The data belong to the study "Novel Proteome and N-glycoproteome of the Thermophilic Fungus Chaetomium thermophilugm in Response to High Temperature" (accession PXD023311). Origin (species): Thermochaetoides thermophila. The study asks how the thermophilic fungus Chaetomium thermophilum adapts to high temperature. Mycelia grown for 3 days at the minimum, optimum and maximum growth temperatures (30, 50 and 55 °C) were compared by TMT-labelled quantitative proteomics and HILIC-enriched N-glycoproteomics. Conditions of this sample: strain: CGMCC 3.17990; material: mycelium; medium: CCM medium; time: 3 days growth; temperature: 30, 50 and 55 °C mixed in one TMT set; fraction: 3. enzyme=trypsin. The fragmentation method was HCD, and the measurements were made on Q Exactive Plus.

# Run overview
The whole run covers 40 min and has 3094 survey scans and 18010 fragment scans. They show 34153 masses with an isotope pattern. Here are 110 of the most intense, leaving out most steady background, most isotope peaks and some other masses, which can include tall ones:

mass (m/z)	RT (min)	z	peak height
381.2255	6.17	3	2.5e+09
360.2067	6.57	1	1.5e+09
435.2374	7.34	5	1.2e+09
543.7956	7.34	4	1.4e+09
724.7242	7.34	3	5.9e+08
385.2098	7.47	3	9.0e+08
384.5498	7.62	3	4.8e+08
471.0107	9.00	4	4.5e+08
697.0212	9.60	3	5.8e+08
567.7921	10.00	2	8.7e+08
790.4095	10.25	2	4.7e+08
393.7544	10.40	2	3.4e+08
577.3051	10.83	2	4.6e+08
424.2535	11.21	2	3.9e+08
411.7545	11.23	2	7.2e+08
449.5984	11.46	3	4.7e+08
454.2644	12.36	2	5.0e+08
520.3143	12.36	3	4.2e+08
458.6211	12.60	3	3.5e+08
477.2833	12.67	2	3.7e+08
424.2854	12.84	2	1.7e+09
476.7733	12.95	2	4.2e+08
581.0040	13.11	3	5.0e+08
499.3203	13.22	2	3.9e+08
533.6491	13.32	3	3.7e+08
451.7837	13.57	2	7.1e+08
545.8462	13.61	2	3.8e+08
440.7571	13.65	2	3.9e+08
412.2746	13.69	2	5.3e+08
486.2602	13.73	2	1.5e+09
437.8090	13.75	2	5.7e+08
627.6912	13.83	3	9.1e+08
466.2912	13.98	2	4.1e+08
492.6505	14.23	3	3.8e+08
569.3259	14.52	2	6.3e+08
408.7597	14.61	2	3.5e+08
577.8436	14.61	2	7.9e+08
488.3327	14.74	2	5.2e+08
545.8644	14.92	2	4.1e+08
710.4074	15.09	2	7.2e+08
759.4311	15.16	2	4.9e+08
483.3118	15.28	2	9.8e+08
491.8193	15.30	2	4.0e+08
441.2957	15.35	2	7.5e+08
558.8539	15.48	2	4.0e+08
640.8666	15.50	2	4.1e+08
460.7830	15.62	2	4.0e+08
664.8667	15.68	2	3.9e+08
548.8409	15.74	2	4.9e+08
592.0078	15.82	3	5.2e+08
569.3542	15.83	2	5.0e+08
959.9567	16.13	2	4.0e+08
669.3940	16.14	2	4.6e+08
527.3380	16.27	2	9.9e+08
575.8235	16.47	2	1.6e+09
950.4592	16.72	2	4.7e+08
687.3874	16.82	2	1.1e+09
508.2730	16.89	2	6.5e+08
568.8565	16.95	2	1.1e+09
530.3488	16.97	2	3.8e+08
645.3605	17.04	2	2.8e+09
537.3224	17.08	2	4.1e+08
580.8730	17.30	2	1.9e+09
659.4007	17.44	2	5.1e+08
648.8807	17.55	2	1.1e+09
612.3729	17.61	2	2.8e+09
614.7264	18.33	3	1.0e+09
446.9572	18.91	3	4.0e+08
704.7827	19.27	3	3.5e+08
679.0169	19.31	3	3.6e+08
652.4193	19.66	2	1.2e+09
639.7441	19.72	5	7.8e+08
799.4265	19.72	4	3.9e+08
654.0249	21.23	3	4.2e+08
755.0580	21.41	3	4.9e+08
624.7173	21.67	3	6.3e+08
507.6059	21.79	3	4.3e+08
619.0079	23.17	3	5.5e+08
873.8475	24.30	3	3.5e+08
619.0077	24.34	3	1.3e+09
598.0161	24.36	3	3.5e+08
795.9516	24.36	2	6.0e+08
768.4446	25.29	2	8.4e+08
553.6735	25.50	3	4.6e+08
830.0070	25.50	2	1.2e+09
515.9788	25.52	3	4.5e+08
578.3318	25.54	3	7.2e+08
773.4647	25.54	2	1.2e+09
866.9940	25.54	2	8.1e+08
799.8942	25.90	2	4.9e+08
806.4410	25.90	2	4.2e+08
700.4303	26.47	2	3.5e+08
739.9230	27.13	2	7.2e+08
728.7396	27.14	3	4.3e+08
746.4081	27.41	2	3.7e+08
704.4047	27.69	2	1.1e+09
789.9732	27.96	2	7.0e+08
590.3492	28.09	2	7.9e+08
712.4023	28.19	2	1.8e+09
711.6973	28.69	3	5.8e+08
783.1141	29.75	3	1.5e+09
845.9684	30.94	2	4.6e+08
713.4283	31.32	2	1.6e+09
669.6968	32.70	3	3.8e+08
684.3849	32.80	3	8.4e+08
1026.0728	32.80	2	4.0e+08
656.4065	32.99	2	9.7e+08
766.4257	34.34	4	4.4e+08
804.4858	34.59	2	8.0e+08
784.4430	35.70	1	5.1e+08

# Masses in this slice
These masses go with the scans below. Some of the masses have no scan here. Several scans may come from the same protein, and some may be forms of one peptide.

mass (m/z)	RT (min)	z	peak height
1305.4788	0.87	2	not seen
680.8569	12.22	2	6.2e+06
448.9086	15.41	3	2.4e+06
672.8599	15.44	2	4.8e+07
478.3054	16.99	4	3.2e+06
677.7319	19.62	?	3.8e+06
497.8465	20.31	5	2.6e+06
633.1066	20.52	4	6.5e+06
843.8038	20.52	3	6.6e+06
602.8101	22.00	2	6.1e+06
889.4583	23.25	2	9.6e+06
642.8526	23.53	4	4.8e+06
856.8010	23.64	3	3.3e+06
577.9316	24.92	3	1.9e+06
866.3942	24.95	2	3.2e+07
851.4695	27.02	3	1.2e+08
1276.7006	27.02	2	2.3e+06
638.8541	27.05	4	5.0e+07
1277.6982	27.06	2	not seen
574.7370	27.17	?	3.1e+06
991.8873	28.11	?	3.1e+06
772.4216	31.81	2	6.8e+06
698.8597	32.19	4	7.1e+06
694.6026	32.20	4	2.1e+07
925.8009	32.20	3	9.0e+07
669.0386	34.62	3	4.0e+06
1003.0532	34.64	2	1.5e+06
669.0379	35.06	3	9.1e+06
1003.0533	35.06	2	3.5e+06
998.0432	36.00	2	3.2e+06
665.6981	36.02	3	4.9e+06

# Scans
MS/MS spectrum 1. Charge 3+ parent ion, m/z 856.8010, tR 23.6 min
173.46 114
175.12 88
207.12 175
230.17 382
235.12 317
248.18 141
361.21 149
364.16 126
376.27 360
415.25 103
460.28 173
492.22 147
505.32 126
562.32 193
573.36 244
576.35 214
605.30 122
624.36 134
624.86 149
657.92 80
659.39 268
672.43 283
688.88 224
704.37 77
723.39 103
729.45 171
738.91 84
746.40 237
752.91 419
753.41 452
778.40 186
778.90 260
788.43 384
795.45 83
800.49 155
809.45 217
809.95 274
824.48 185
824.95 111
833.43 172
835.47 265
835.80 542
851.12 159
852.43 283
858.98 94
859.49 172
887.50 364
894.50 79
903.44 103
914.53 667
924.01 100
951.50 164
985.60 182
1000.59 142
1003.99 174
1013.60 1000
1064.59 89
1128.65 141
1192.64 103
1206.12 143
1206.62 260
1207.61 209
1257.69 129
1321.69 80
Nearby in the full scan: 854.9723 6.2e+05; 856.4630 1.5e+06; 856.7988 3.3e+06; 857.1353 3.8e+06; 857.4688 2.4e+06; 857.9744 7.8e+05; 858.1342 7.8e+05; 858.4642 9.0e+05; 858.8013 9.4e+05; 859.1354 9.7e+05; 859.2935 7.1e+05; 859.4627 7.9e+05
Assignments: [(207.12, "internal PH-28"), (230.17, "cleaved tag"), (235.12, "internal PH"), (361.21, "b1"), (364.16, "internal PHE"), (376.27, "y1"), (460.28, "b2"), (492.22, "internal PHEQ"), (505.32, "y2"), (573.36, "b3"), (576.35, "y3"), (605.30, "internal PHEQL"), (624.36, "b11^2"), (624.86, "b11^2 M+1"), (659.39, "y4-64"), (672.43, "b4"), (688.88, "b12^2"), (704.37, "internal PHEQLV"), (723.39, "y4"), (729.45, "b5"), (746.40, "y11-64^2"), (752.91, "b13^2"), (753.41, "b13^2 M+1"), (778.40, "y11^2"), (778.90, "y11^2 M+1"), (788.43, "y5-64"), (800.49, "b6"), (809.45, "b14^2"), (809.95, "b14^2 M+1"), (835.47, "precursor-64^3"), (835.80, "precursor-64^3 M+1"), (851.12, "precursor-17^3"), (852.43, "y5"), (858.98, "b15^2"), (859.49, "b15^2 M+1"), (887.50, "y6-64"), (914.53, "b8"), (951.50, "y6"), (985.60, "a9"), (1000.59, "y7-64"), (1013.60, "b9"), (1064.59, "y7"), (1128.65, "y8-64"), (1192.64, "y8"), (1257.69, "y9-64"), (1321.69, "y9")]
Top hit: (tmt)-MVLVGAGGVPHEQLVEM(ox)AEK(tmt) (confidence 0.99)

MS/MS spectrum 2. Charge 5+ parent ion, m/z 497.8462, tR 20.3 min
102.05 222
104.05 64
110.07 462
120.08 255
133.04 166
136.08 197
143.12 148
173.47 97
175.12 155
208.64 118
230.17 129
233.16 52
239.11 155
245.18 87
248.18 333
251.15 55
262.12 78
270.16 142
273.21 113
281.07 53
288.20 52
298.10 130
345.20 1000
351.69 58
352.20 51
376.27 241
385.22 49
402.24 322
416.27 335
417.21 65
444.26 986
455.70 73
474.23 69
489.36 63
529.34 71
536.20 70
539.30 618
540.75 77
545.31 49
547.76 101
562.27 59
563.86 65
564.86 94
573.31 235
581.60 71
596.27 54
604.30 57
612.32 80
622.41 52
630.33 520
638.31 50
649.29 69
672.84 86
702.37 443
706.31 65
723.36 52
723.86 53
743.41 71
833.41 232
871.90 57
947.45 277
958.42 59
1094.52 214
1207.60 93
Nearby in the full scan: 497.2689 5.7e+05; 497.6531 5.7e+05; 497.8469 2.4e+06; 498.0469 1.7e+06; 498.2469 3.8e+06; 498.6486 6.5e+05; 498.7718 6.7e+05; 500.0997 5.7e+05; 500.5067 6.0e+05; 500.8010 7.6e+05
Assignments: [(102.05, "immonium E"), (104.05, "immonium M"), (110.07, "immonium H"), (120.08, "immonium F"), (133.04, "immonium C(cam)"), (136.08, "immonium Y"), (175.12, "y1"), (230.17, "cleaved tag"), (239.11, "internal HT"), (251.15, "internal HL"), (262.12, "internal FN"), (270.16, "y4^2"), (288.20, "y2"), (298.10, "internal C(cam)H"), (345.20, "b1"), (351.69, "y5^2"), (352.20, "internal THL"), (385.22, "y3-17"), (402.24, "y3"), (416.27, "a2"), (417.21, "y6^2"), (444.26, "b2"), (474.23, "y7^2"), (536.20, "internal C(cam)HTH"), (539.30, "y4"), (545.31, "a3"), (547.76, "y8^2"), (562.27, "b8-18^2"), (573.31, "b3"), (581.60, "y13^3"), (604.30, "y9^2"), (612.32, "b4-18"), (630.33, "b4"), (638.31, "y15^3"), (672.84, "y10^2"), (702.37, "y5"), (723.36, "y11^2"), (723.86, "y11^2 M+1"), (743.41, "b5"), (833.41, "y6"), (871.90, "y13^2"), (947.45, "y7"), (1094.52, "y8"), (1207.60, "y9")]
Top hit: (tmt)-DVEGLC(cam)HTHLFNMYHNIR (confidence 0.99)

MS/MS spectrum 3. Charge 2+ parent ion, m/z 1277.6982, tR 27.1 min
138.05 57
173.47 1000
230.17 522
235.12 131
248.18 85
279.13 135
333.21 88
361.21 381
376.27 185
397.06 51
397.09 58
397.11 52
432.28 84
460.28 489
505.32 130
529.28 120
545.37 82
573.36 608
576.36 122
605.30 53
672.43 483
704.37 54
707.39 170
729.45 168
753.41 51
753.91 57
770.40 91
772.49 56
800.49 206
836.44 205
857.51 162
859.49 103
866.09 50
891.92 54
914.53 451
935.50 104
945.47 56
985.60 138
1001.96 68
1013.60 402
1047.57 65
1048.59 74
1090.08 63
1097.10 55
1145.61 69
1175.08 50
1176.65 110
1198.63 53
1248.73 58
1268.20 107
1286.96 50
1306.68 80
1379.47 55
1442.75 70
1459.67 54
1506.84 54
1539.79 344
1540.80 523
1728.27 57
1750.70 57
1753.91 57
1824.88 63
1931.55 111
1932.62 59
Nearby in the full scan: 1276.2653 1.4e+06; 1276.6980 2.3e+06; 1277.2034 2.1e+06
Assignments: [(230.17, "cleaved tag"), (235.12, "internal PH"), (333.21, "a1"), (361.21, "b1"), (376.27, "y1"), (432.28, "a2"), (460.28, "b2"), (505.32, "y2"), (545.37, "a3"), (573.36, "b3"), (576.36, "y3"), (605.30, "internal PHEQL"), (672.43, "b4"), (704.37, "internal PHEQLV"), (707.39, "y4"), (729.45, "b5"), (770.40, "y11^2"), (772.49, "a6"), (800.49, "b6"), (836.44, "y5"), (857.51, "b7"), (914.53, "b8"), (935.50, "y6"), (985.60, "a9"), (1013.60, "b9"), (1048.59, "y7"), (1176.65, "y8"), (1268.20, "precursor-17^2"), (1442.75, "y10"), (1539.79, "y11"), (1540.80, "y11 M+1")]
Top hit: (tmt)-MVLVGAGGVPHEQLVEMAEK(tmt) via the M+2 peak (confidence 0.99)

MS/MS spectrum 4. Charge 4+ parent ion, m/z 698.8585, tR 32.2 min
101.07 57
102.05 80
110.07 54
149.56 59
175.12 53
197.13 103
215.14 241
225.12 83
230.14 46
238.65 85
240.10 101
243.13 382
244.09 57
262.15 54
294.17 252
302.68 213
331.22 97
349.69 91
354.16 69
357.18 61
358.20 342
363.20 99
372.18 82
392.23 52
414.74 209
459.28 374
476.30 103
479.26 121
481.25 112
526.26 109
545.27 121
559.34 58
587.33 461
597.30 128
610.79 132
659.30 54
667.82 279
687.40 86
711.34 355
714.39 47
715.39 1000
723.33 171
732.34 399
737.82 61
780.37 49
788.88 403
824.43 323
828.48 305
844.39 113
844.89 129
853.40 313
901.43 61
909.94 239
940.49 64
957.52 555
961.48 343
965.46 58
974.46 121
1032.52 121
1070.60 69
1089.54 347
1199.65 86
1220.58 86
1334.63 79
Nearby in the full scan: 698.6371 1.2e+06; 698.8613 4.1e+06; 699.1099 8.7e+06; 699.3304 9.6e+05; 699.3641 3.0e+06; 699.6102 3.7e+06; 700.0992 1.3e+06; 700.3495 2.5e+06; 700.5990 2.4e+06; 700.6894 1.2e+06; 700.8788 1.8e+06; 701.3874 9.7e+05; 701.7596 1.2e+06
Assignments: [(101.07, "immonium Q"), (102.05, "immonium E"), (110.07, "immonium H"), (175.12, "y1"), (215.14, "internal LE-28"), (225.12, "internal LE-18"), (243.13, "internal LE"), (244.09, "internal EN"), (262.15, "y2"), (331.22, "b1"), (354.16, "internal ELE-18"), (357.18, "internal IEN"), (363.20, "y3"), (372.18, "internal ELE"), (459.28, "b2"), (481.25, "y8^2"), (526.26, "y4"), (545.27, "y10^2"), (559.34, "a3"), (587.33, "b3"), (597.30, "y5"), (687.40, "a4"), (711.34, "y6"), (715.39, "b4"), (824.43, "y7"), (828.48, "b5"), (940.49, "b6-17"), (957.52, "b6"), (961.48, "y8"), (1032.52, "y9"), (1070.60, "b7"), (1089.54, "y10"), (1199.65, "b8")]
Top hit: (tmt)-TQQQLELEIENM(ox)GAHLNAYTSR via the M+1 peak (confidence 0.85)

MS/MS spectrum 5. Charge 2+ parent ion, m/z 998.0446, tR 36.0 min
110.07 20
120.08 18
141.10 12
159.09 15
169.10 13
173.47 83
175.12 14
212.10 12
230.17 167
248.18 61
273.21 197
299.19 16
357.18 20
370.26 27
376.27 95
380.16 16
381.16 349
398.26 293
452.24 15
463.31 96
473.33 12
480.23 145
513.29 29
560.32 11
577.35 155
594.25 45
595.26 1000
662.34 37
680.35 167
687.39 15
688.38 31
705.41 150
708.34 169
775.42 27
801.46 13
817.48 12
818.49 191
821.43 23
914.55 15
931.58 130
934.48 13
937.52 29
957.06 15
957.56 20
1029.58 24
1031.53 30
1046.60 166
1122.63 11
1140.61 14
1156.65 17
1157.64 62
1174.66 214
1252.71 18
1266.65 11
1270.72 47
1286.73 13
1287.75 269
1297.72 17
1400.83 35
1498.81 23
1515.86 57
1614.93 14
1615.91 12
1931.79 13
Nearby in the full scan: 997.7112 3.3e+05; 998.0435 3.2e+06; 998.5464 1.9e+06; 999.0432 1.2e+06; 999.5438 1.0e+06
Assignments: [(230.17, "cleaved tag"), (357.18, "internal LQD"), (376.27, "y1"), (381.16, "b1"), (452.24, "a2"), (463.31, "y2"), (480.23, "b2"), (560.32, "y3-17"), (577.35, "y3"), (595.26, "b3"), (680.35, "a4"), (687.39, "y4-18"), (688.38, "y4-17"), (705.41, "y4"), (708.34, "b4"), (801.46, "y5-17"), (818.49, "y5"), (821.43, "b5"), (914.55, "y6-17"), (931.58, "y6"), (1029.58, "y7-17"), (1046.60, "y7"), (1156.65, "y8-18"), (1157.64, "y8-17"), (1174.66, "y8"), (1270.72, "y9-17"), (1287.75, "y9"), (1400.83, "y10"), (1515.86, "y11"), (1614.93, "y12")]
Top hit: (tmt)-C(triox)VDILQDILQNSK(tmt) (confidence 0.90)

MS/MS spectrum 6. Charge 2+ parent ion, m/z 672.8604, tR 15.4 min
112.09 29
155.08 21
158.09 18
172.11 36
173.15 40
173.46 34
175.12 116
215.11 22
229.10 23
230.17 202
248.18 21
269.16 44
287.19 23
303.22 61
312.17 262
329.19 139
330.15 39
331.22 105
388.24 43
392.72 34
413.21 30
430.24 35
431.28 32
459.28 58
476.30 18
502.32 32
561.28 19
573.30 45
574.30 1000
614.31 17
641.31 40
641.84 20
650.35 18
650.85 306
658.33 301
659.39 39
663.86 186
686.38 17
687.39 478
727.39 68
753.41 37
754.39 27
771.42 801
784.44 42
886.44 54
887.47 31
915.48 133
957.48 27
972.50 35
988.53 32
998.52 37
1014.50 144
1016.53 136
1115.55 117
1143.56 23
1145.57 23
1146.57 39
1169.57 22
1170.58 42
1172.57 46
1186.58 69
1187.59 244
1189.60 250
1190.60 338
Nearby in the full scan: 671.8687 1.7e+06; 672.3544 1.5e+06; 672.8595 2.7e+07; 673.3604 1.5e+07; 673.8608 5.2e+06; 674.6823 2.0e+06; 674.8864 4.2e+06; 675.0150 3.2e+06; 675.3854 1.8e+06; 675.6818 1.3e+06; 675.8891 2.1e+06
Assignments: [(112.09, "immonium R-17"), (155.08, "internal PG"), (158.09, "y1-17"), (175.12, "y1"), (215.11, "y2-17"), (229.10, "internal PM"), (230.17, "cleaved tag"), (303.22, "a1"), (312.17, "y3-17"), (329.19, "y3"), (330.15, "internal PMT"), (331.22, "b1"), (388.24, "b2"), (413.21, "y4-17"), (430.24, "y4"), (431.28, "a3"), (459.28, "b3"), (561.28, "y5"), (574.30, "b4"), (641.31, "y6-17"), (658.33, "y6"), (659.39, "a5"), (663.86, "precursor-18^2"), (687.39, "b5"), (753.41, "y7-18"), (754.39, "y7-17"), (771.42, "y7"), (784.44, "b6"), (886.44, "y8"), (915.48, "b7"), (957.48, "y9"), (988.53, "a8"), (998.52, "b8-18"), (1014.50, "y10"), (1016.53, "b8")]
Top hit: (tmt)-TGADIPMTPGR (confidence 0.99)

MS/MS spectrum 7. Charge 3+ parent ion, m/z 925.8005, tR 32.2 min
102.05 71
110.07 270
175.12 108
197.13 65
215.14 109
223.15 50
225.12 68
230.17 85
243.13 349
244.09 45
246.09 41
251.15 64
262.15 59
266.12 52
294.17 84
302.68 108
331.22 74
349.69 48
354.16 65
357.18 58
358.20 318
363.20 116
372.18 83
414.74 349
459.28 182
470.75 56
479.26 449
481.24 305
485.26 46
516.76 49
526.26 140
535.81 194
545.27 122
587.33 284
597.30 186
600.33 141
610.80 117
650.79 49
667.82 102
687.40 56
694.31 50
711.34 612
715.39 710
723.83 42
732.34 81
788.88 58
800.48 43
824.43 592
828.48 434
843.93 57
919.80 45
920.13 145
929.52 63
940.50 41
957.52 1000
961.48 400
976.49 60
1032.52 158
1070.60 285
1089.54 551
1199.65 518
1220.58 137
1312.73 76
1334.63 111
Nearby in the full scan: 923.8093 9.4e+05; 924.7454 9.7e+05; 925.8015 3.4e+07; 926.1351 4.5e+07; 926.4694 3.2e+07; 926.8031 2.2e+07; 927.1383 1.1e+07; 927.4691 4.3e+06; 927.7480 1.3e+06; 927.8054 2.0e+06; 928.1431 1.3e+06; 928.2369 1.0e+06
Assignments: [(102.05, "immonium E"), (110.07, "immonium H"), (175.12, "y1"), (215.14, "internal LE-28"), (223.15, "internal HL-28"), (225.12, "internal LE-18"), (230.17, "cleaved tag"), (243.13, "internal LE"), (244.09, "internal EN"), (246.09, "internal NM"), (251.15, "internal HL"), (262.15, "y2"), (266.12, "internal GAH"), (331.22, "b1"), (354.16, "internal ELE-18"), (357.18, "internal IEN"), (363.20, "y3"), (372.18, "internal ELE"), (459.28, "b2"), (481.24, "y8^2"), (485.26, "internal LELE"), (516.76, "y9^2"), (526.26, "y4"), (545.27, "y10^2"), (587.33, "b3"), (597.30, "y5"), (610.80, "y11^2"), (667.82, "y12^2"), (687.40, "a4"), (694.31, "y6-17"), (711.34, "y6"), (715.39, "b4"), (723.83, "y13-17^2"), (732.34, "y13^2"), (788.88, "y14^2"), (800.48, "a5"), (824.43, "y7"), (828.48, "b5"), (919.80, "precursor-18^3"), (920.13, "precursor-17^3"), (929.52, "a6"), (940.50, "b6-17"), (957.52, "b6"), (961.48, "y8"), (976.49, "b15^2"), (1032.52, "y9"), (1070.60, "b7"), (1089.54, "y10"), (1199.65, "b8"), (1220.58, "y11"), (1312.73, "b9"), (1334.63, "y12")]
Top hit: (tmt)-TQQQLELEIENMGAHLNAYTSR (confidence 0.99)

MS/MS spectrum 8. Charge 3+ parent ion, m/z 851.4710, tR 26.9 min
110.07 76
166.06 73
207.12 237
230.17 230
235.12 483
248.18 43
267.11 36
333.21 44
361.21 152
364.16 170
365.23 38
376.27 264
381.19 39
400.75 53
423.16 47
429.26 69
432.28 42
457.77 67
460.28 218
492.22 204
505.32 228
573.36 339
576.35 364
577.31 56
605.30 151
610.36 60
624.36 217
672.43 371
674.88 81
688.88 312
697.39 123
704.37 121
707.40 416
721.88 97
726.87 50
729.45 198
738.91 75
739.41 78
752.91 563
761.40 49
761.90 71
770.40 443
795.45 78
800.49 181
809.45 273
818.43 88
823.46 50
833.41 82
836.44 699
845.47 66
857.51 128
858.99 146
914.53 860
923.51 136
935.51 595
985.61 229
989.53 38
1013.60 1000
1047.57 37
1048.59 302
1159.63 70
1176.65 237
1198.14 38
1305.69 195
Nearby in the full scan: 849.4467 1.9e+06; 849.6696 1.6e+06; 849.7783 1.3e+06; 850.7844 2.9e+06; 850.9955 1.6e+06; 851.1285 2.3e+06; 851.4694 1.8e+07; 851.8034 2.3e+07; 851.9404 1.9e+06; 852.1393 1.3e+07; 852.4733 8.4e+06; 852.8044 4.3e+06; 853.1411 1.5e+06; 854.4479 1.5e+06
Relative to scan 1, the neutral mass is about 15.99 Da lighter. The peaks in common include scan 1's b11^2, b12^2, b13^2, b14^2, b15^2, y1, y2 and y3. Moved by the same mass: that scan's y4 to 707.40, y5 to 836.44, y6 to 935.51, y7 to 1048.59, y8 to 1176.65.
Assignments: [(110.07, "immonium H"), (207.12, "internal PH-28"), (230.17, "cleaved tag"), (235.12, "internal PH"), (267.11, "internal HE"), (333.21, "a1"), (361.21, "b1"), (364.16, "internal PHE"), (376.27, "y1"), (432.28, "a2"), (460.28, "b2"), (492.22, "internal PHEQ"), (505.32, "y2"), (573.36, "b3"), (576.35, "y3"), (605.30, "internal PHEQL"), (624.36, "b11^2"), (672.43, "b4"), (688.88, "b12^2"), (704.37, "internal PHEQLV"), (707.40, "y4"), (721.88, "y10^2"), (729.45, "b5"), (752.91, "b13^2"), (761.40, "y11-18^2"), (761.90, "y11-17^2"), (770.40, "y11^2"), (800.49, "b6"), (809.45, "b14^2"), (818.43, "y5-18"), (836.44, "y5"), (845.47, "precursor-18^3"), (857.51, "b7"), (858.99, "b15^2"), (914.53, "b8"), (923.51, "b16^2"), (935.51, "y6"), (985.61, "a9"), (1013.60, "b9"), (1048.59, "y7"), (1159.63, "y8-17"), (1176.65, "y8"), (1305.69, "y9")]
Top hit: (tmt)-MVLVGAGGVPHEQLVEMAEK(tmt) (confidence 0.99)

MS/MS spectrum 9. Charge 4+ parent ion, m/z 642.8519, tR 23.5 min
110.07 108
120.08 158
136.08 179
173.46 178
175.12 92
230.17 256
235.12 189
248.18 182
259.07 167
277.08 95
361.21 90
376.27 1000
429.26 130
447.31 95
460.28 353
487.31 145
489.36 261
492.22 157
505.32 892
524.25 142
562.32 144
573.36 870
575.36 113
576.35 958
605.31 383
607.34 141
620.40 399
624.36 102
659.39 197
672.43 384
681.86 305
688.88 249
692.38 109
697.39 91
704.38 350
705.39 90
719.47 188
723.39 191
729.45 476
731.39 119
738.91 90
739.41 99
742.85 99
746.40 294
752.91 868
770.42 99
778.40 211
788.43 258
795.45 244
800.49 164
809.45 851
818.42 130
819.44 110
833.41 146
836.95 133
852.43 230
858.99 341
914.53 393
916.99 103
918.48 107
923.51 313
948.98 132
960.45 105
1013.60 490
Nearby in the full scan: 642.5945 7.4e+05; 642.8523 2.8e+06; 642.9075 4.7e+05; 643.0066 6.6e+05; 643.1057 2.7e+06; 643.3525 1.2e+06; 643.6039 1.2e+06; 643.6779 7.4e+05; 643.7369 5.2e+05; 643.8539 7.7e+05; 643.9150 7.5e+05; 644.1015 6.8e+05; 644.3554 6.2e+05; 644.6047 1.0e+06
Same neutral mass as scan 1, at another charge and at about the same time. Shared peaks include that scan's b14^2, b15^2, y1, y2, y3, y4, y5 and y11^2.
Assignments: [(110.07, "immonium H"), (230.17, "cleaved tag"), (235.12, "internal PH"), (259.07, "internal EM(ox)-18"), (277.08, "internal EM(ox)"), (361.21, "b1"), (376.27, "y1"), (460.28, "b2"), (487.31, "y2-18"), (492.22, "internal PHEQ"), (505.32, "y2"), (573.36, "b3"), (576.35, "y3"), (624.36, "b11^2"), (659.39, "y4-64"), (672.43, "b4"), (688.88, "b12^2"), (704.38, "internal PHEQLV"), (723.39, "y4"), (729.45, "b5"), (746.40, "y11-64^2"), (752.91, "b13^2"), (778.40, "y11^2"), (788.43, "y5-64"), (800.49, "b6"), (809.45, "b14^2"), (852.43, "y5"), (858.99, "b15^2"), (914.53, "b8"), (916.99, "y16-64^2"), (923.51, "b16^2"), (948.98, "y16^2"), (1013.60, "b9")]
Top hit: (tmt)-MVLVGAGGVPHEQLVEM(ox)AEK(tmt) (confidence 0.99)

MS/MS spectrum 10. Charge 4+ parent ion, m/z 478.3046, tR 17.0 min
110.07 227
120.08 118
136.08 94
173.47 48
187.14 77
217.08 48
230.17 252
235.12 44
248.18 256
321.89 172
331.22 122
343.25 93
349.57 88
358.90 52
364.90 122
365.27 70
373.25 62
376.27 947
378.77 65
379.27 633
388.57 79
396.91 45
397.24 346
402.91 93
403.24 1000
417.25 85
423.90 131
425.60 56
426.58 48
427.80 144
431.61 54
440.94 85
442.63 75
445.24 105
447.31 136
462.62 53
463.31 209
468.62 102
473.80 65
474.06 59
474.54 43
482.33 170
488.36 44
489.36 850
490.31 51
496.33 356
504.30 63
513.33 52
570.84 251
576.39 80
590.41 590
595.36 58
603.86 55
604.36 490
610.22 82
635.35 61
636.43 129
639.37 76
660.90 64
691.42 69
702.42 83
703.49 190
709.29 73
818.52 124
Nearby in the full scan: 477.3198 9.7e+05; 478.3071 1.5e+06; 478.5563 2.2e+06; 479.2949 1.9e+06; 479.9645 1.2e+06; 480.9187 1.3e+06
Assignments: [(110.07, "immonium H"), (217.08, "internal TD"), (230.17, "cleaved tag"), (235.12, "internal PH"), (331.22, "b5^3"), (343.25, "b1"), (364.90, "b6^3"), (376.27, "y1"), (379.27, "b3^2"), (403.24, "b7^3"), (427.80, "b4^2"), (440.94, "b8^3"), (473.80, "precursor-18^4"), (474.06, "precursor-18^4 M+1"), (489.36, "y2"), (496.33, "b5^2"), (590.41, "y3"), (595.36, "b7-18^2"), (604.36, "b7^2"), (660.90, "b8^2"), (702.42, "b9-18^2"), (703.49, "y4"), (818.52, "y5")]
Top hit: (tmt)-LGK(tmt)PHTDLTLK(tmt) (confidence 0.99)

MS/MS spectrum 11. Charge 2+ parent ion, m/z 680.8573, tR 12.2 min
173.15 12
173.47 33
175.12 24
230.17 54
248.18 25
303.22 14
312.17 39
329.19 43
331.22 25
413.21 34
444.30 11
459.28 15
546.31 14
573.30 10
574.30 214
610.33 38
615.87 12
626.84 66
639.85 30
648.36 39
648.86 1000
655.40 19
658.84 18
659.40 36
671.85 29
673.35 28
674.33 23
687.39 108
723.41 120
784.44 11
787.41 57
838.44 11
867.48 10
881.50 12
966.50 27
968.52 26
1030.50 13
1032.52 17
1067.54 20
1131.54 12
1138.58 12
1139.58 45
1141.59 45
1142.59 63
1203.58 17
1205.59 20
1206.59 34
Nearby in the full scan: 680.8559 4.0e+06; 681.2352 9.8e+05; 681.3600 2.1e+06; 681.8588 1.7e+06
Against scan 6, the neutral mass is about 15.99 Da heavier. The peaks in common include scan 6's b1, b3, b4, b5, b6, y1 and y3. Shifted by that mass: that scan's b8 to 1032.52, y6 to 674.33, y7 to 787.41, y10 to 1030.50.
Assignments: [(175.12, "y1"), (230.17, "cleaved tag"), (303.22, "a1"), (312.17, "y3-17"), (329.19, "y3"), (331.22, "b1"), (413.21, "y4-17"), (459.28, "b3"), (546.31, "a4"), (574.30, "b4"), (610.33, "y6-64"), (648.86, "precursor-64^2"), (671.85, "precursor-18^2"), (674.33, "y6"), (687.39, "b5"), (723.41, "y7-64"), (784.44, "b6"), (787.41, "y7"), (838.44, "y8-64"), (867.48, "b7-64"), (966.50, "y10-64"), (968.52, "b8-64"), (1030.50, "y10"), (1032.52, "b8")]
Top hit: (tmt)-TGADIPM(ox)TPGR (confidence 0.99)

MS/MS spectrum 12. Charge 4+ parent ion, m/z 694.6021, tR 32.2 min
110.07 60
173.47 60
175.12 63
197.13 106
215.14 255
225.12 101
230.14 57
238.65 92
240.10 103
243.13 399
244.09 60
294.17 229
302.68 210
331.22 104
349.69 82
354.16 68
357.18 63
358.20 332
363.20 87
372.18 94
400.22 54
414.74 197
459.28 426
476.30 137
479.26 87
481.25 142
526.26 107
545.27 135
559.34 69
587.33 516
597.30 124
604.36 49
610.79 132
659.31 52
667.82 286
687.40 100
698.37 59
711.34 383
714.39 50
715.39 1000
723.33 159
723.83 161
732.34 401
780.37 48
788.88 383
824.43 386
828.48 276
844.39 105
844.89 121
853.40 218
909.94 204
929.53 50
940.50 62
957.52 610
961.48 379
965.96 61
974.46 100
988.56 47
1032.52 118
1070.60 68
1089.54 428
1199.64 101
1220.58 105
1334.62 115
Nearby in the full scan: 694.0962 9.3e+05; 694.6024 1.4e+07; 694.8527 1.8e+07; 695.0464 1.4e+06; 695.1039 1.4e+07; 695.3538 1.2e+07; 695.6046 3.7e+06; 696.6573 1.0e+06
Same neutral mass as scan 7, in a different charge state and at about the same time. The peaks in common include scan 7's y10, y10^2, y11, y11^2, y12, y12^2, y13^2 and y14^2.
Assignments: [(110.07, "immonium H"), (175.12, "y1"), (215.14, "internal LE-28"), (225.12, "internal LE-18"), (243.13, "internal LE"), (244.09, "internal EN"), (331.22, "b1"), (354.16, "internal ELE-18"), (357.18, "internal IEN"), (363.20, "y3"), (372.18, "internal ELE"), (459.28, "b2"), (481.25, "y8^2"), (526.26, "y4"), (545.27, "y10^2"), (559.34, "a3"), (587.33, "b3"), (597.30, "y5"), (610.79, "y11^2"), (659.31, "y12-17^2"), (667.82, "y12^2"), (687.40, "a4"), (698.37, "b4-17"), (711.34, "y6"), (715.39, "b4"), (723.33, "y13-18^2"), (723.83, "y13-17^2"), (732.34, "y13^2"), (780.37, "y14-17^2"), (788.88, "y14^2"), (824.43, "y7"), (828.48, "b5"), (844.39, "y15-18^2"), (844.89, "y15-17^2"), (853.40, "y15^2"), (909.94, "y16^2"), (929.53, "a6"), (940.50, "b6-17"), (957.52, "b6"), (961.48, "y8"), (974.46, "y17^2"), (1032.52, "y9"), (1070.60, "b7"), (1089.54, "y10"), (1199.64, "b8"), (1220.58, "y11"), (1334.62, "y12")]
Top hit: (tmt)-TQQQLELEIENMGAHLNAYTSR (confidence 0.99)

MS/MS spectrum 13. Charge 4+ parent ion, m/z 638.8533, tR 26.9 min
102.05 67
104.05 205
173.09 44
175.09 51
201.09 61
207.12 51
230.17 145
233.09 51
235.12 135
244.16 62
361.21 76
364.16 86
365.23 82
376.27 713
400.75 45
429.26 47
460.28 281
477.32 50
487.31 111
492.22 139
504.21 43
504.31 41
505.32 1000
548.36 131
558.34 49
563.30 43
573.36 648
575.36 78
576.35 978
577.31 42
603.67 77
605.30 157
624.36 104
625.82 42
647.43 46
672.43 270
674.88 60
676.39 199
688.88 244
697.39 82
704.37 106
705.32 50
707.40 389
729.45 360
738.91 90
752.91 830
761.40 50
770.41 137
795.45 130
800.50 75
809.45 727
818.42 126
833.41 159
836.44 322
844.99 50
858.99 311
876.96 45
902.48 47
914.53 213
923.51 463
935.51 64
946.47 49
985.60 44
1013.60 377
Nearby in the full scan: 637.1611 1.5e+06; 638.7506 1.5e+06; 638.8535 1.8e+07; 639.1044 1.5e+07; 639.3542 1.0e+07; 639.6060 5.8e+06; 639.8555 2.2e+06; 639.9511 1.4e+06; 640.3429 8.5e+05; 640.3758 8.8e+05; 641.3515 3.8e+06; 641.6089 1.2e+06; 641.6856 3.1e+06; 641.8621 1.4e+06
The same neutral mass as scan 8, at another charge and at about the same time. The peaks in common include scan 8's b16^2, y1, y2, y3, y4, y5, y6 and y11^2.
Assignments: [(102.05, "immonium E"), (104.05, "immonium M"), (173.09, "internal AE-28"), (201.09, "internal AE"), (207.12, "internal PH-28"), (230.17, "cleaved tag"), (235.12, "internal PH"), (244.16, "y2-18^2"), (361.21, "b1"), (364.16, "internal PHE"), (376.27, "y1"), (460.28, "b2"), (487.31, "y2-18"), (492.22, "internal PHEQ"), (505.32, "y2"), (558.34, "y3-18"), (573.36, "b3"), (576.35, "y3"), (605.30, "internal PHEQL"), (624.36, "b11^2"), (672.43, "b4"), (688.88, "b12^2"), (704.37, "internal PHEQLV"), (707.40, "y4"), (729.45, "b5"), (752.91, "b13^2"), (761.40, "y11-18^2"), (770.41, "y11^2"), (800.50, "b6"), (809.45, "b14^2"), (818.42, "y5-18"), (836.44, "y5"), (858.99, "b15^2"), (876.96, "y14^2"), (914.53, "b8"), (923.51, "b16^2"), (935.51, "y6"), (985.60, "a9"), (1013.60, "b9")]
Top hit: (tmt)-MVLVGAGGVPHEQLVEMAEK(tmt) (confidence 0.99)

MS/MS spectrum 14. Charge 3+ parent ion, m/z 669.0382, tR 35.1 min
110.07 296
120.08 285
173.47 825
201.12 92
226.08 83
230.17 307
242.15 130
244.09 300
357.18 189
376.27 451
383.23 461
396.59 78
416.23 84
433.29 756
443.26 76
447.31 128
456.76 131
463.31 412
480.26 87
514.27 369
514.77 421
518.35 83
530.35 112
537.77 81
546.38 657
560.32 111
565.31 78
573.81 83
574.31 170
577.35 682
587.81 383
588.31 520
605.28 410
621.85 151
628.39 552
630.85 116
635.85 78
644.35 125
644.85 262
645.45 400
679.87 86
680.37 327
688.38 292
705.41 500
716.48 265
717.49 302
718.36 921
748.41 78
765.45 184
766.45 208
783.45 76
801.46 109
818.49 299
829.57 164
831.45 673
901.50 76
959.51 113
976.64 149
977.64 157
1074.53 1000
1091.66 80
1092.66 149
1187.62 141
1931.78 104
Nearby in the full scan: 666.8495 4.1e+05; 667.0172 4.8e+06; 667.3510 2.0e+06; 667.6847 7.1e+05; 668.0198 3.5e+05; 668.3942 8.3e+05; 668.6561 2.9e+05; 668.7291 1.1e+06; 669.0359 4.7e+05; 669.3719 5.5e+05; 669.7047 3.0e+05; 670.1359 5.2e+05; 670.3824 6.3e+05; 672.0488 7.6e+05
Assignments: -
Top hit: no confident match

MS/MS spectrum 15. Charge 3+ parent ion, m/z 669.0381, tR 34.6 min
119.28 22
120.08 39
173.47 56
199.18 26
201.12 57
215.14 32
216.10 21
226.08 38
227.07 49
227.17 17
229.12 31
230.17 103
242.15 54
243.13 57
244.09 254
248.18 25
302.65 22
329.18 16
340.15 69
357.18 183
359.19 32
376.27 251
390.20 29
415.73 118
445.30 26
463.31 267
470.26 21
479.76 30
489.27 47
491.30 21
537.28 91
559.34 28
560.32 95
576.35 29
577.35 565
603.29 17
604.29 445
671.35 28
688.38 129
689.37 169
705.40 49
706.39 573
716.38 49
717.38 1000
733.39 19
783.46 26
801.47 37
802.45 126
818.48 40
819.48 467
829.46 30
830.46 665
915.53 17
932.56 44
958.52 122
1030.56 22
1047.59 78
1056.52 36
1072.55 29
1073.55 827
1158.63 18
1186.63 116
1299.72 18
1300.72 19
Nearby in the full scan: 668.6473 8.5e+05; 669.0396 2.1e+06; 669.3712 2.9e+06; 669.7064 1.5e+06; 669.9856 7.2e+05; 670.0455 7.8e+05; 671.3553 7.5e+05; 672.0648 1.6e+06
Relative to scan 5, this peptide measures about 10.02 Da heavier. Shared peaks include scan 5's y1, y2 and y3.
Assignments: [(199.18, "internal IL-28"), (201.12, "internal DI-28"), (215.14, "internal LQ(deam)-28"), (216.10, "internal QD-28"), (227.17, "internal IL"), (229.12, "internal DI"), (230.17, "cleaved tag"), (242.15, "internal LQ"), (243.13, "internal LQ(deam)"), (244.09, "internal QD"), (357.18, "internal LQD"), (376.27, "y1"), (390.20, "b1"), (445.30, "y2-18"), (463.31, "y2"), (470.26, "internal DILQ"), (489.27, "b2"), (559.34, "y3-18"), (560.32, "y3-17"), (577.35, "y3"), (604.29, "b3"), (688.38, "y4-18"), (689.37, "y4-17"), (706.39, "y4"), (717.38, "b4"), (801.47, "y5-18"), (802.45, "y5-17"), (819.48, "y5"), (830.46, "b5"), (915.53, "y6-17"), (932.56, "y6"), (958.52, "b6"), (1030.56, "y7-17"), (1047.59, "y7"), (1056.52, "b7-17"), (1073.55, "b7"), (1158.63, "y8-17"), (1186.63, "b8"), (1299.72, "b9"), (1300.72, "b9 M+1")]
Top hit: (tmt)-C(cam)VDILQDILQ(deam)NSK(tmt) (confidence 0.99)

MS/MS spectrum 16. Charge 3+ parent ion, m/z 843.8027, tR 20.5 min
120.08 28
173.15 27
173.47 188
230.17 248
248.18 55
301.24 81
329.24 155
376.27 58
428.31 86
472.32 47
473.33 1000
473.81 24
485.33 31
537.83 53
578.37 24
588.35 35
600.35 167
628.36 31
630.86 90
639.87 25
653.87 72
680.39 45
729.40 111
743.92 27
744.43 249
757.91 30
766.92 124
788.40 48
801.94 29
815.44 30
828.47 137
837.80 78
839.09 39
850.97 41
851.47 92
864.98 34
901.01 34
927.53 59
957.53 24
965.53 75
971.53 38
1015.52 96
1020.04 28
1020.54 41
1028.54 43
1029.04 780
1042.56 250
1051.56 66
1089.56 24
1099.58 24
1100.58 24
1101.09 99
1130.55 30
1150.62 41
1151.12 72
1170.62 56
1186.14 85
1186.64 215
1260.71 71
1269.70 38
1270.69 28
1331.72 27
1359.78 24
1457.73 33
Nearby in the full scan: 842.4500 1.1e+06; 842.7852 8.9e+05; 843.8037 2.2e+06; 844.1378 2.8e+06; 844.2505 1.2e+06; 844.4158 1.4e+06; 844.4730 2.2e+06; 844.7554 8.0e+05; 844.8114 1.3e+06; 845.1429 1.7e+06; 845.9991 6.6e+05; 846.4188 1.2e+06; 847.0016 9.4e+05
Assignments: [(230.17, "cleaved tag"), (301.24, "a1"), (329.24, "b1"), (376.27, "y1"), (428.31, "b2"), (473.33, "y2"), (485.33, "b3"), (537.83, "y5^2"), (588.35, "y3"), (600.35, "b4"), (630.86, "y7^2"), (680.39, "y8^2"), (729.40, "b5"), (744.43, "y10^2"), (801.94, "y11^2"), (828.47, "b6"), (837.80, "precursor-18^3"), (851.47, "y12^2"), (901.01, "y13^2"), (927.53, "b7"), (965.53, "y14^2"), (971.53, "b15^2"), (1020.04, "b16-18^2"), (1020.54, "b16-18^2 M+1"), (1029.04, "b16^2"), (1042.56, "b8"), (1051.56, "y16^2"), (1099.58, "b9"), (1100.58, "b9 M+1"), (1101.09, "y17^2"), (1170.62, "b10"), (1260.71, "y7"), (1359.78, "y8")]
Top hit: (tmt)-VVGDEVVDGAVGEEK(tmt)DPK(tmt) (confidence 0.99)

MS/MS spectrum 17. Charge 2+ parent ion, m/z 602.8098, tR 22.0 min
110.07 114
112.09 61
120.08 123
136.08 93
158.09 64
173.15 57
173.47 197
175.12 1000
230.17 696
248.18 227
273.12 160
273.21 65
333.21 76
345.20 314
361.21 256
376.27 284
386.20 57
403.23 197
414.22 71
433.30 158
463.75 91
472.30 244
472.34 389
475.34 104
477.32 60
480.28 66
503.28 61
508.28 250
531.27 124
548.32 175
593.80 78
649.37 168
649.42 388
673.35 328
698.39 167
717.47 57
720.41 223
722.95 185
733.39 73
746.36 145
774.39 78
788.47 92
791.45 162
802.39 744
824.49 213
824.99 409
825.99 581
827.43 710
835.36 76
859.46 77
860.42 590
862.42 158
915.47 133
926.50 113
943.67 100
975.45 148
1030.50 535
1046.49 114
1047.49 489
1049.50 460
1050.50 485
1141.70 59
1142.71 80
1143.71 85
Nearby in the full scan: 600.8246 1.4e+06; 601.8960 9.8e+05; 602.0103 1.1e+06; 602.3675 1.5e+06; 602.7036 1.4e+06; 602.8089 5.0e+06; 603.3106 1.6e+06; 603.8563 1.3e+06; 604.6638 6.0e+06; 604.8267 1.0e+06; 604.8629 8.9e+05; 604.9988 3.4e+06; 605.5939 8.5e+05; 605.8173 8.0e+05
Assignments: [(112.09, "immonium R-17"), (158.09, "y1-17"), (175.12, "y1"), (230.17, "cleaved tag"), (273.12, "y2-17"), (345.20, "b1"), (386.20, "y3-17"), (403.23, "y3"), (503.28, "a2"), (531.27, "b2"), (593.80, "precursor-18^2"), (673.35, "b4"), (774.39, "a5"), (802.39, "b5"), (860.42, "y7"), (915.47, "b6"), (1030.50, "b7")]
Top hit: (tmt)-DWAAEIDR (confidence 0.80)

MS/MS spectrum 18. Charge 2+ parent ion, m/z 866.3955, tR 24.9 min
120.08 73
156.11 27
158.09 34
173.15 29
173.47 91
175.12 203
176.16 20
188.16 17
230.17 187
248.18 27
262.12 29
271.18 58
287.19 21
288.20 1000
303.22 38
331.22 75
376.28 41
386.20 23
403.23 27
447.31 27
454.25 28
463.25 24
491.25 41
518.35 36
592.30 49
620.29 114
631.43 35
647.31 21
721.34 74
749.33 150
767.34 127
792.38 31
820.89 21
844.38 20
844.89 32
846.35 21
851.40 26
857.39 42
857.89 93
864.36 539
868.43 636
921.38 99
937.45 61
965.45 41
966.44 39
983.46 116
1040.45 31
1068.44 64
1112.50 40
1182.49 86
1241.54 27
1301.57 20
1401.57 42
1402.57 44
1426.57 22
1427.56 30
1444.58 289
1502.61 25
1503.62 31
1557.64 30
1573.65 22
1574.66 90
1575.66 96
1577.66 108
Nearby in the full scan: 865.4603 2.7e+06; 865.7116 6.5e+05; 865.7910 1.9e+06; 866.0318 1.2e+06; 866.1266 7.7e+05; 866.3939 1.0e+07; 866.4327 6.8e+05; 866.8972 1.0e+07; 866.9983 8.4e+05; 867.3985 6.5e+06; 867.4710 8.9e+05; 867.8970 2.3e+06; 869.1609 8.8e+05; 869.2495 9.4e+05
Assignments: [(120.08, "immonium F"), (158.09, "y1-17"), (175.12, "y1"), (230.17, "cleaved tag"), (262.12, "internal FN"), (271.18, "y2-17"), (288.20, "y2"), (303.22, "a1"), (331.22, "b1"), (386.20, "y3-17"), (403.23, "y3"), (463.25, "a2"), (491.25, "b2"), (592.30, "a3"), (620.29, "b3"), (647.31, "y5-17"), (721.34, "a4"), (749.33, "b4"), (846.35, "b5-18"), (851.40, "y7-17"), (857.39, "precursor-18^2"), (864.36, "b5"), (868.43, "y7"), (921.38, "b6"), (965.45, "y8-18"), (983.46, "y8"), (1040.45, "a7"), (1068.44, "b7"), (1112.50, "y9"), (1182.49, "b8"), (1241.54, "y10"), (1401.57, "y11"), (1402.57, "y11 M+1"), (1426.57, "b10-18"), (1427.56, "b10-17"), (1444.58, "b10")]
Top hit: (tmt)-TC(cam)EEN(deam)GFNFDLR (confidence 0.99)

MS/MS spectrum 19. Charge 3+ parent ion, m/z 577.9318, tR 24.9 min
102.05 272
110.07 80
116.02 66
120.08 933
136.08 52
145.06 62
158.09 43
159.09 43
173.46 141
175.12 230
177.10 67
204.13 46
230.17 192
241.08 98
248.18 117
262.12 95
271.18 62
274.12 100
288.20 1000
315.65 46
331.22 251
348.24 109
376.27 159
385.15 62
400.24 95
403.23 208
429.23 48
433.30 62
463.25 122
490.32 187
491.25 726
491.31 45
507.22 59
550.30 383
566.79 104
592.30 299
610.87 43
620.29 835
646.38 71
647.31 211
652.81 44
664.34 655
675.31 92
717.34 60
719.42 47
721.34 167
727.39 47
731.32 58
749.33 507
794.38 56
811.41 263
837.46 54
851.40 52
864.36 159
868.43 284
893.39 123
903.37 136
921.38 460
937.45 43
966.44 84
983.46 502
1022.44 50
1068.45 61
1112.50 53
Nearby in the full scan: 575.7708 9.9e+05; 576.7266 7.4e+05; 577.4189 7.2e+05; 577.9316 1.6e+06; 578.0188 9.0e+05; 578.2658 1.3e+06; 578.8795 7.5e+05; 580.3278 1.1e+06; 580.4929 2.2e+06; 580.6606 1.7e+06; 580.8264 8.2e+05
The same neutral mass as scan 18, at another charge and at about the same time. Recurring here: that scan's b6, b7, y1, y2, y3, y7, y8 and y9.
Assignments: [(102.05, "immonium E"), (120.08, "immonium F"), (158.09, "y1-17"), (175.12, "y1"), (230.17, "cleaved tag"), (262.12, "internal FN"), (271.18, "y2-17"), (288.20, "y2"), (331.22, "b1"), (403.23, "y3"), (463.25, "a2"), (491.25, "b2"), (550.30, "y4"), (592.30, "a3"), (620.29, "b3"), (647.31, "y5-17"), (664.34, "y5"), (721.34, "a4"), (731.32, "b4-18"), (749.33, "b4"), (794.38, "y6-17"), (811.41, "y6"), (851.40, "y7-17"), (864.36, "b5"), (868.43, "y7"), (893.39, "a6"), (903.37, "b6-18"), (921.38, "b6"), (966.44, "y8-17"), (983.46, "y8"), (1068.45, "b7"), (1112.50, "y9")]
Top hit: (tmt)-TC(cam)EEN(deam)GFNFDLR (confidence 0.99)

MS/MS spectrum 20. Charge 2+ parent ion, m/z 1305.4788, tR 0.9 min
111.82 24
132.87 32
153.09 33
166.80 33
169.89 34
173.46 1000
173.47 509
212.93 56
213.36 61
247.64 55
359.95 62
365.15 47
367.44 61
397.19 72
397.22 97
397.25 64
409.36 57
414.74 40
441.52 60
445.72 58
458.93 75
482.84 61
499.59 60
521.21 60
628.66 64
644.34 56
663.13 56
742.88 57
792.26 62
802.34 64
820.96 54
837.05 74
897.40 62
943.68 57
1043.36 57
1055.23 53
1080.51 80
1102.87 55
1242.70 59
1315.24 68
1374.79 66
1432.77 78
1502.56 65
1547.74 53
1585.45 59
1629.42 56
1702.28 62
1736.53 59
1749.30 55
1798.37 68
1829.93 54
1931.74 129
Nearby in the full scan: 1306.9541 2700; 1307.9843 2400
Assignments: -
Top hit: unknown

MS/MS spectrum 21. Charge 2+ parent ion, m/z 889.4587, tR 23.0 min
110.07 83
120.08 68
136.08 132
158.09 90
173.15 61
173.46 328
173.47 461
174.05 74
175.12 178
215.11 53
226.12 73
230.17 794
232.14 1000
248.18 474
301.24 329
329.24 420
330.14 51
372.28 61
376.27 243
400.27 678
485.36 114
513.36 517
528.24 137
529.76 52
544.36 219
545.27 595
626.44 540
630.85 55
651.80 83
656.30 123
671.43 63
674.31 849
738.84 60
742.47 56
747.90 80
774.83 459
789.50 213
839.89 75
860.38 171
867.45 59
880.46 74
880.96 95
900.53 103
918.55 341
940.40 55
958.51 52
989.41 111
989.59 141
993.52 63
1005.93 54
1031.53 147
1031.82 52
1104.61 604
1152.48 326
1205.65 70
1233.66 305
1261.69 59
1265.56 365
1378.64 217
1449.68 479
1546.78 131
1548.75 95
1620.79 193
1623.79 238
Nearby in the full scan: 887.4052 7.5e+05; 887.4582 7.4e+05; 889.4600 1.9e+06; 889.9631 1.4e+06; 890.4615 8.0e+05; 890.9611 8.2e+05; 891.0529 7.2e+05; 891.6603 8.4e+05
Assignments: [(136.08, "immonium Y"), (158.09, "y1-17"), (175.12, "y1"), (215.11, "y2-17"), (230.17, "cleaved tag"), (232.14, "y2"), (301.24, "a1"), (329.24, "b1"), (330.14, "y3-17"), (372.28, "a2"), (400.27, "b2"), (485.36, "a3"), (513.36, "b3"), (528.24, "y5-17"), (545.27, "y5"), (626.44, "b4"), (656.30, "y6-18"), (674.31, "y6"), (789.50, "b5"), (860.38, "y8"), (900.53, "b6-18"), (918.55, "b6"), (989.41, "y9"), (989.59, "b7"), (1104.61, "b8"), (1152.48, "y10"), (1205.65, "a9"), (1233.66, "b9"), (1265.56, "y11"), (1378.64, "y12"), (1449.68, "y13"), (1546.78, "b12")]
Top hit: (tmt)-VAIIYEADEPTDGR (confidence 0.99)

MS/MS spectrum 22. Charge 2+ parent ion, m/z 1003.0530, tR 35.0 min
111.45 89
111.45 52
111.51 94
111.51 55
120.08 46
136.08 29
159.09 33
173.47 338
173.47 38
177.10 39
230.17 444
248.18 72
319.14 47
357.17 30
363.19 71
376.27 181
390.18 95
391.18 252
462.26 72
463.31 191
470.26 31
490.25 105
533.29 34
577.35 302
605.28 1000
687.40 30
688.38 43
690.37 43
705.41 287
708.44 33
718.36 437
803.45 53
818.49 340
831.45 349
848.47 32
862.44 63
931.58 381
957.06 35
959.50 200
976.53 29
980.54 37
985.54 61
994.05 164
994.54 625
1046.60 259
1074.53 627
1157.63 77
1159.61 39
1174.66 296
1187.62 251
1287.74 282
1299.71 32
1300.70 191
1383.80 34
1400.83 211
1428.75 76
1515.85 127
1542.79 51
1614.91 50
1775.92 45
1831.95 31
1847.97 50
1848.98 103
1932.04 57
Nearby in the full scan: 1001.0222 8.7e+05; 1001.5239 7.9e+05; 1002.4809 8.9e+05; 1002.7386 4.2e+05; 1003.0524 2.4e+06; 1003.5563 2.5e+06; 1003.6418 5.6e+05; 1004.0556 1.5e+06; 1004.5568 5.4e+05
Assignments: -
Top hit: no confident match

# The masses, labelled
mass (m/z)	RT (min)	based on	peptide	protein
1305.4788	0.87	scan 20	unassigned	-
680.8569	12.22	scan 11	(tmt)-TGADIPM(ox)TPGR	Acetyl-coenzyme A synthetase (G0RZW2)
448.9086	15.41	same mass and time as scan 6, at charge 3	(tmt)-TGADIPMTPGR	Acetyl-coenzyme A synthetase (G0RZW2)
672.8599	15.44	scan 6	(tmt)-TGADIPMTPGR	Acetyl-coenzyme A synthetase (G0RZW2)
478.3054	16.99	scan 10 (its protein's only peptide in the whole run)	(tmt)-LGK(tmt)PHTDLTLK(tmt)	Large ribosomal subunit protein bL17m (G0SDJ1) (rests on one peptide)
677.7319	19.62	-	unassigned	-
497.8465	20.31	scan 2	(tmt)-DVEGLC(cam)HTHLFNMYHNIR	Methylenetetrahydrofolate dehydrogenase [NAD(+)] (G0S093)
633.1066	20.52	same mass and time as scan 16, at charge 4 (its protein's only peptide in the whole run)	(tmt)-VVGDEVVDGAVGEEK(tmt)DPK(tmt)	DNA-directed RNA polymerase-like protein (G0S7V7) (rests on one peptide)
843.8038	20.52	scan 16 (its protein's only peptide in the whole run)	(tmt)-VVGDEVVDGAVGEEK(tmt)DPK(tmt)	DNA-directed RNA polymerase-like protein (G0S7V7) (rests on one peptide)
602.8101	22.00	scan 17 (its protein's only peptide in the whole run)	(tmt)-DWAAEIDR (uncertain)	Uncharacterized protein (G0SB54), if the peptide is right (rests on one peptide)
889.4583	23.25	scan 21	(tmt)-VAIIYEADEPTDGR	Acetyl-coenzyme A synthetase (G0RZW2)
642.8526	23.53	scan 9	(tmt)-MVLVGAGGVPHEQLVEM(ox)AEK(tmt)	mitochondrial processing peptidase (G0SBW8)
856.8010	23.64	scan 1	(tmt)-MVLVGAGGVPHEQLVEM(ox)AEK(tmt)	mitochondrial processing peptidase (G0SBW8)
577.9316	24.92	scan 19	(tmt)-TC(cam)EEN(deam)GFNFDLR	Methylenetetrahydrofolate dehydrogenase [NAD(+)] (G0S093)
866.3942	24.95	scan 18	(tmt)-TC(cam)EEN(deam)GFNFDLR	Methylenetetrahydrofolate dehydrogenase [NAD(+)] (G0S093)
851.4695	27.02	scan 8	(tmt)-MVLVGAGGVPHEQLVEMAEK(tmt)	mitochondrial processing peptidase (G0SBW8)
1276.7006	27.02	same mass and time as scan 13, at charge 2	(tmt)-MVLVGAGGVPHEQLVEMAEK(tmt)	mitochondrial processing peptidase (G0SBW8)
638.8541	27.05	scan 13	(tmt)-MVLVGAGGVPHEQLVEMAEK(tmt)	mitochondrial processing peptidase (G0SBW8)
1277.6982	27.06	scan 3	(tmt)-MVLVGAGGVPHEQLVEMAEK(tmt) via the M+2 peak	mitochondrial processing peptidase (G0SBW8)
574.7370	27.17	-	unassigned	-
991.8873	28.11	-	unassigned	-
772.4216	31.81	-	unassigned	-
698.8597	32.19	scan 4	(tmt)-TQQQLELEIENM(ox)GAHLNAYTSR via the M+1 peak	mitochondrial processing peptidase (G0SBW8)
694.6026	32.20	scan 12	(tmt)-TQQQLELEIENMGAHLNAYTSR	mitochondrial processing peptidase (G0SBW8)
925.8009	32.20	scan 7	(tmt)-TQQQLELEIENMGAHLNAYTSR	mitochondrial processing peptidase (G0SBW8)
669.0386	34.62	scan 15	(tmt)-C(cam)VDILQDILQ(deam)NSK(tmt)	mitochondrial processing peptidase (G0SBW8)
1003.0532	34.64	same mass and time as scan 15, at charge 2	(tmt)-C(cam)VDILQDILQ(deam)NSK(tmt)	mitochondrial processing peptidase (G0SBW8)
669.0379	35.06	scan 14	unassigned	-
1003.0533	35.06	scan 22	unassigned	-
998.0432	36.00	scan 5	(tmt)-C(triox)VDILQDILQNSK(tmt)	mitochondrial processing peptidase (G0SBW8)
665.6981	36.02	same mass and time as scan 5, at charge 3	(tmt)-C(triox)VDILQDILQNSK(tmt)	mitochondrial processing peptidase (G0SBW8)

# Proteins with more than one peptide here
- Scans 1, 3, 4, 5, 7, 8, 9, 12, 13 and 15: 3 peptides of mitochondrial processing peptidase (CTHT_0055060, G0SBW8, Chaetomium thermophilum). These scans cover residues 136-157, 174-186 and 260-279 of its 513 residues.
- Scans 2, 18 and 19: 2 peptides of Methylenetetrahydrofolate dehydrogenase [NAD(+)] (CTHT_0009210, G0S093, Chaetomium thermophilum). These scans cover residues 68-79 and 128-145 of its 343 residues.
- Scans 6, 11 and 21: 2 peptides of Acetyl-coenzyme A synthetase (CTHT_0004420, G0RZW2, Chaetomium thermophilum). These scans cover residues 476-489 and 604-614 of its 1034 residues.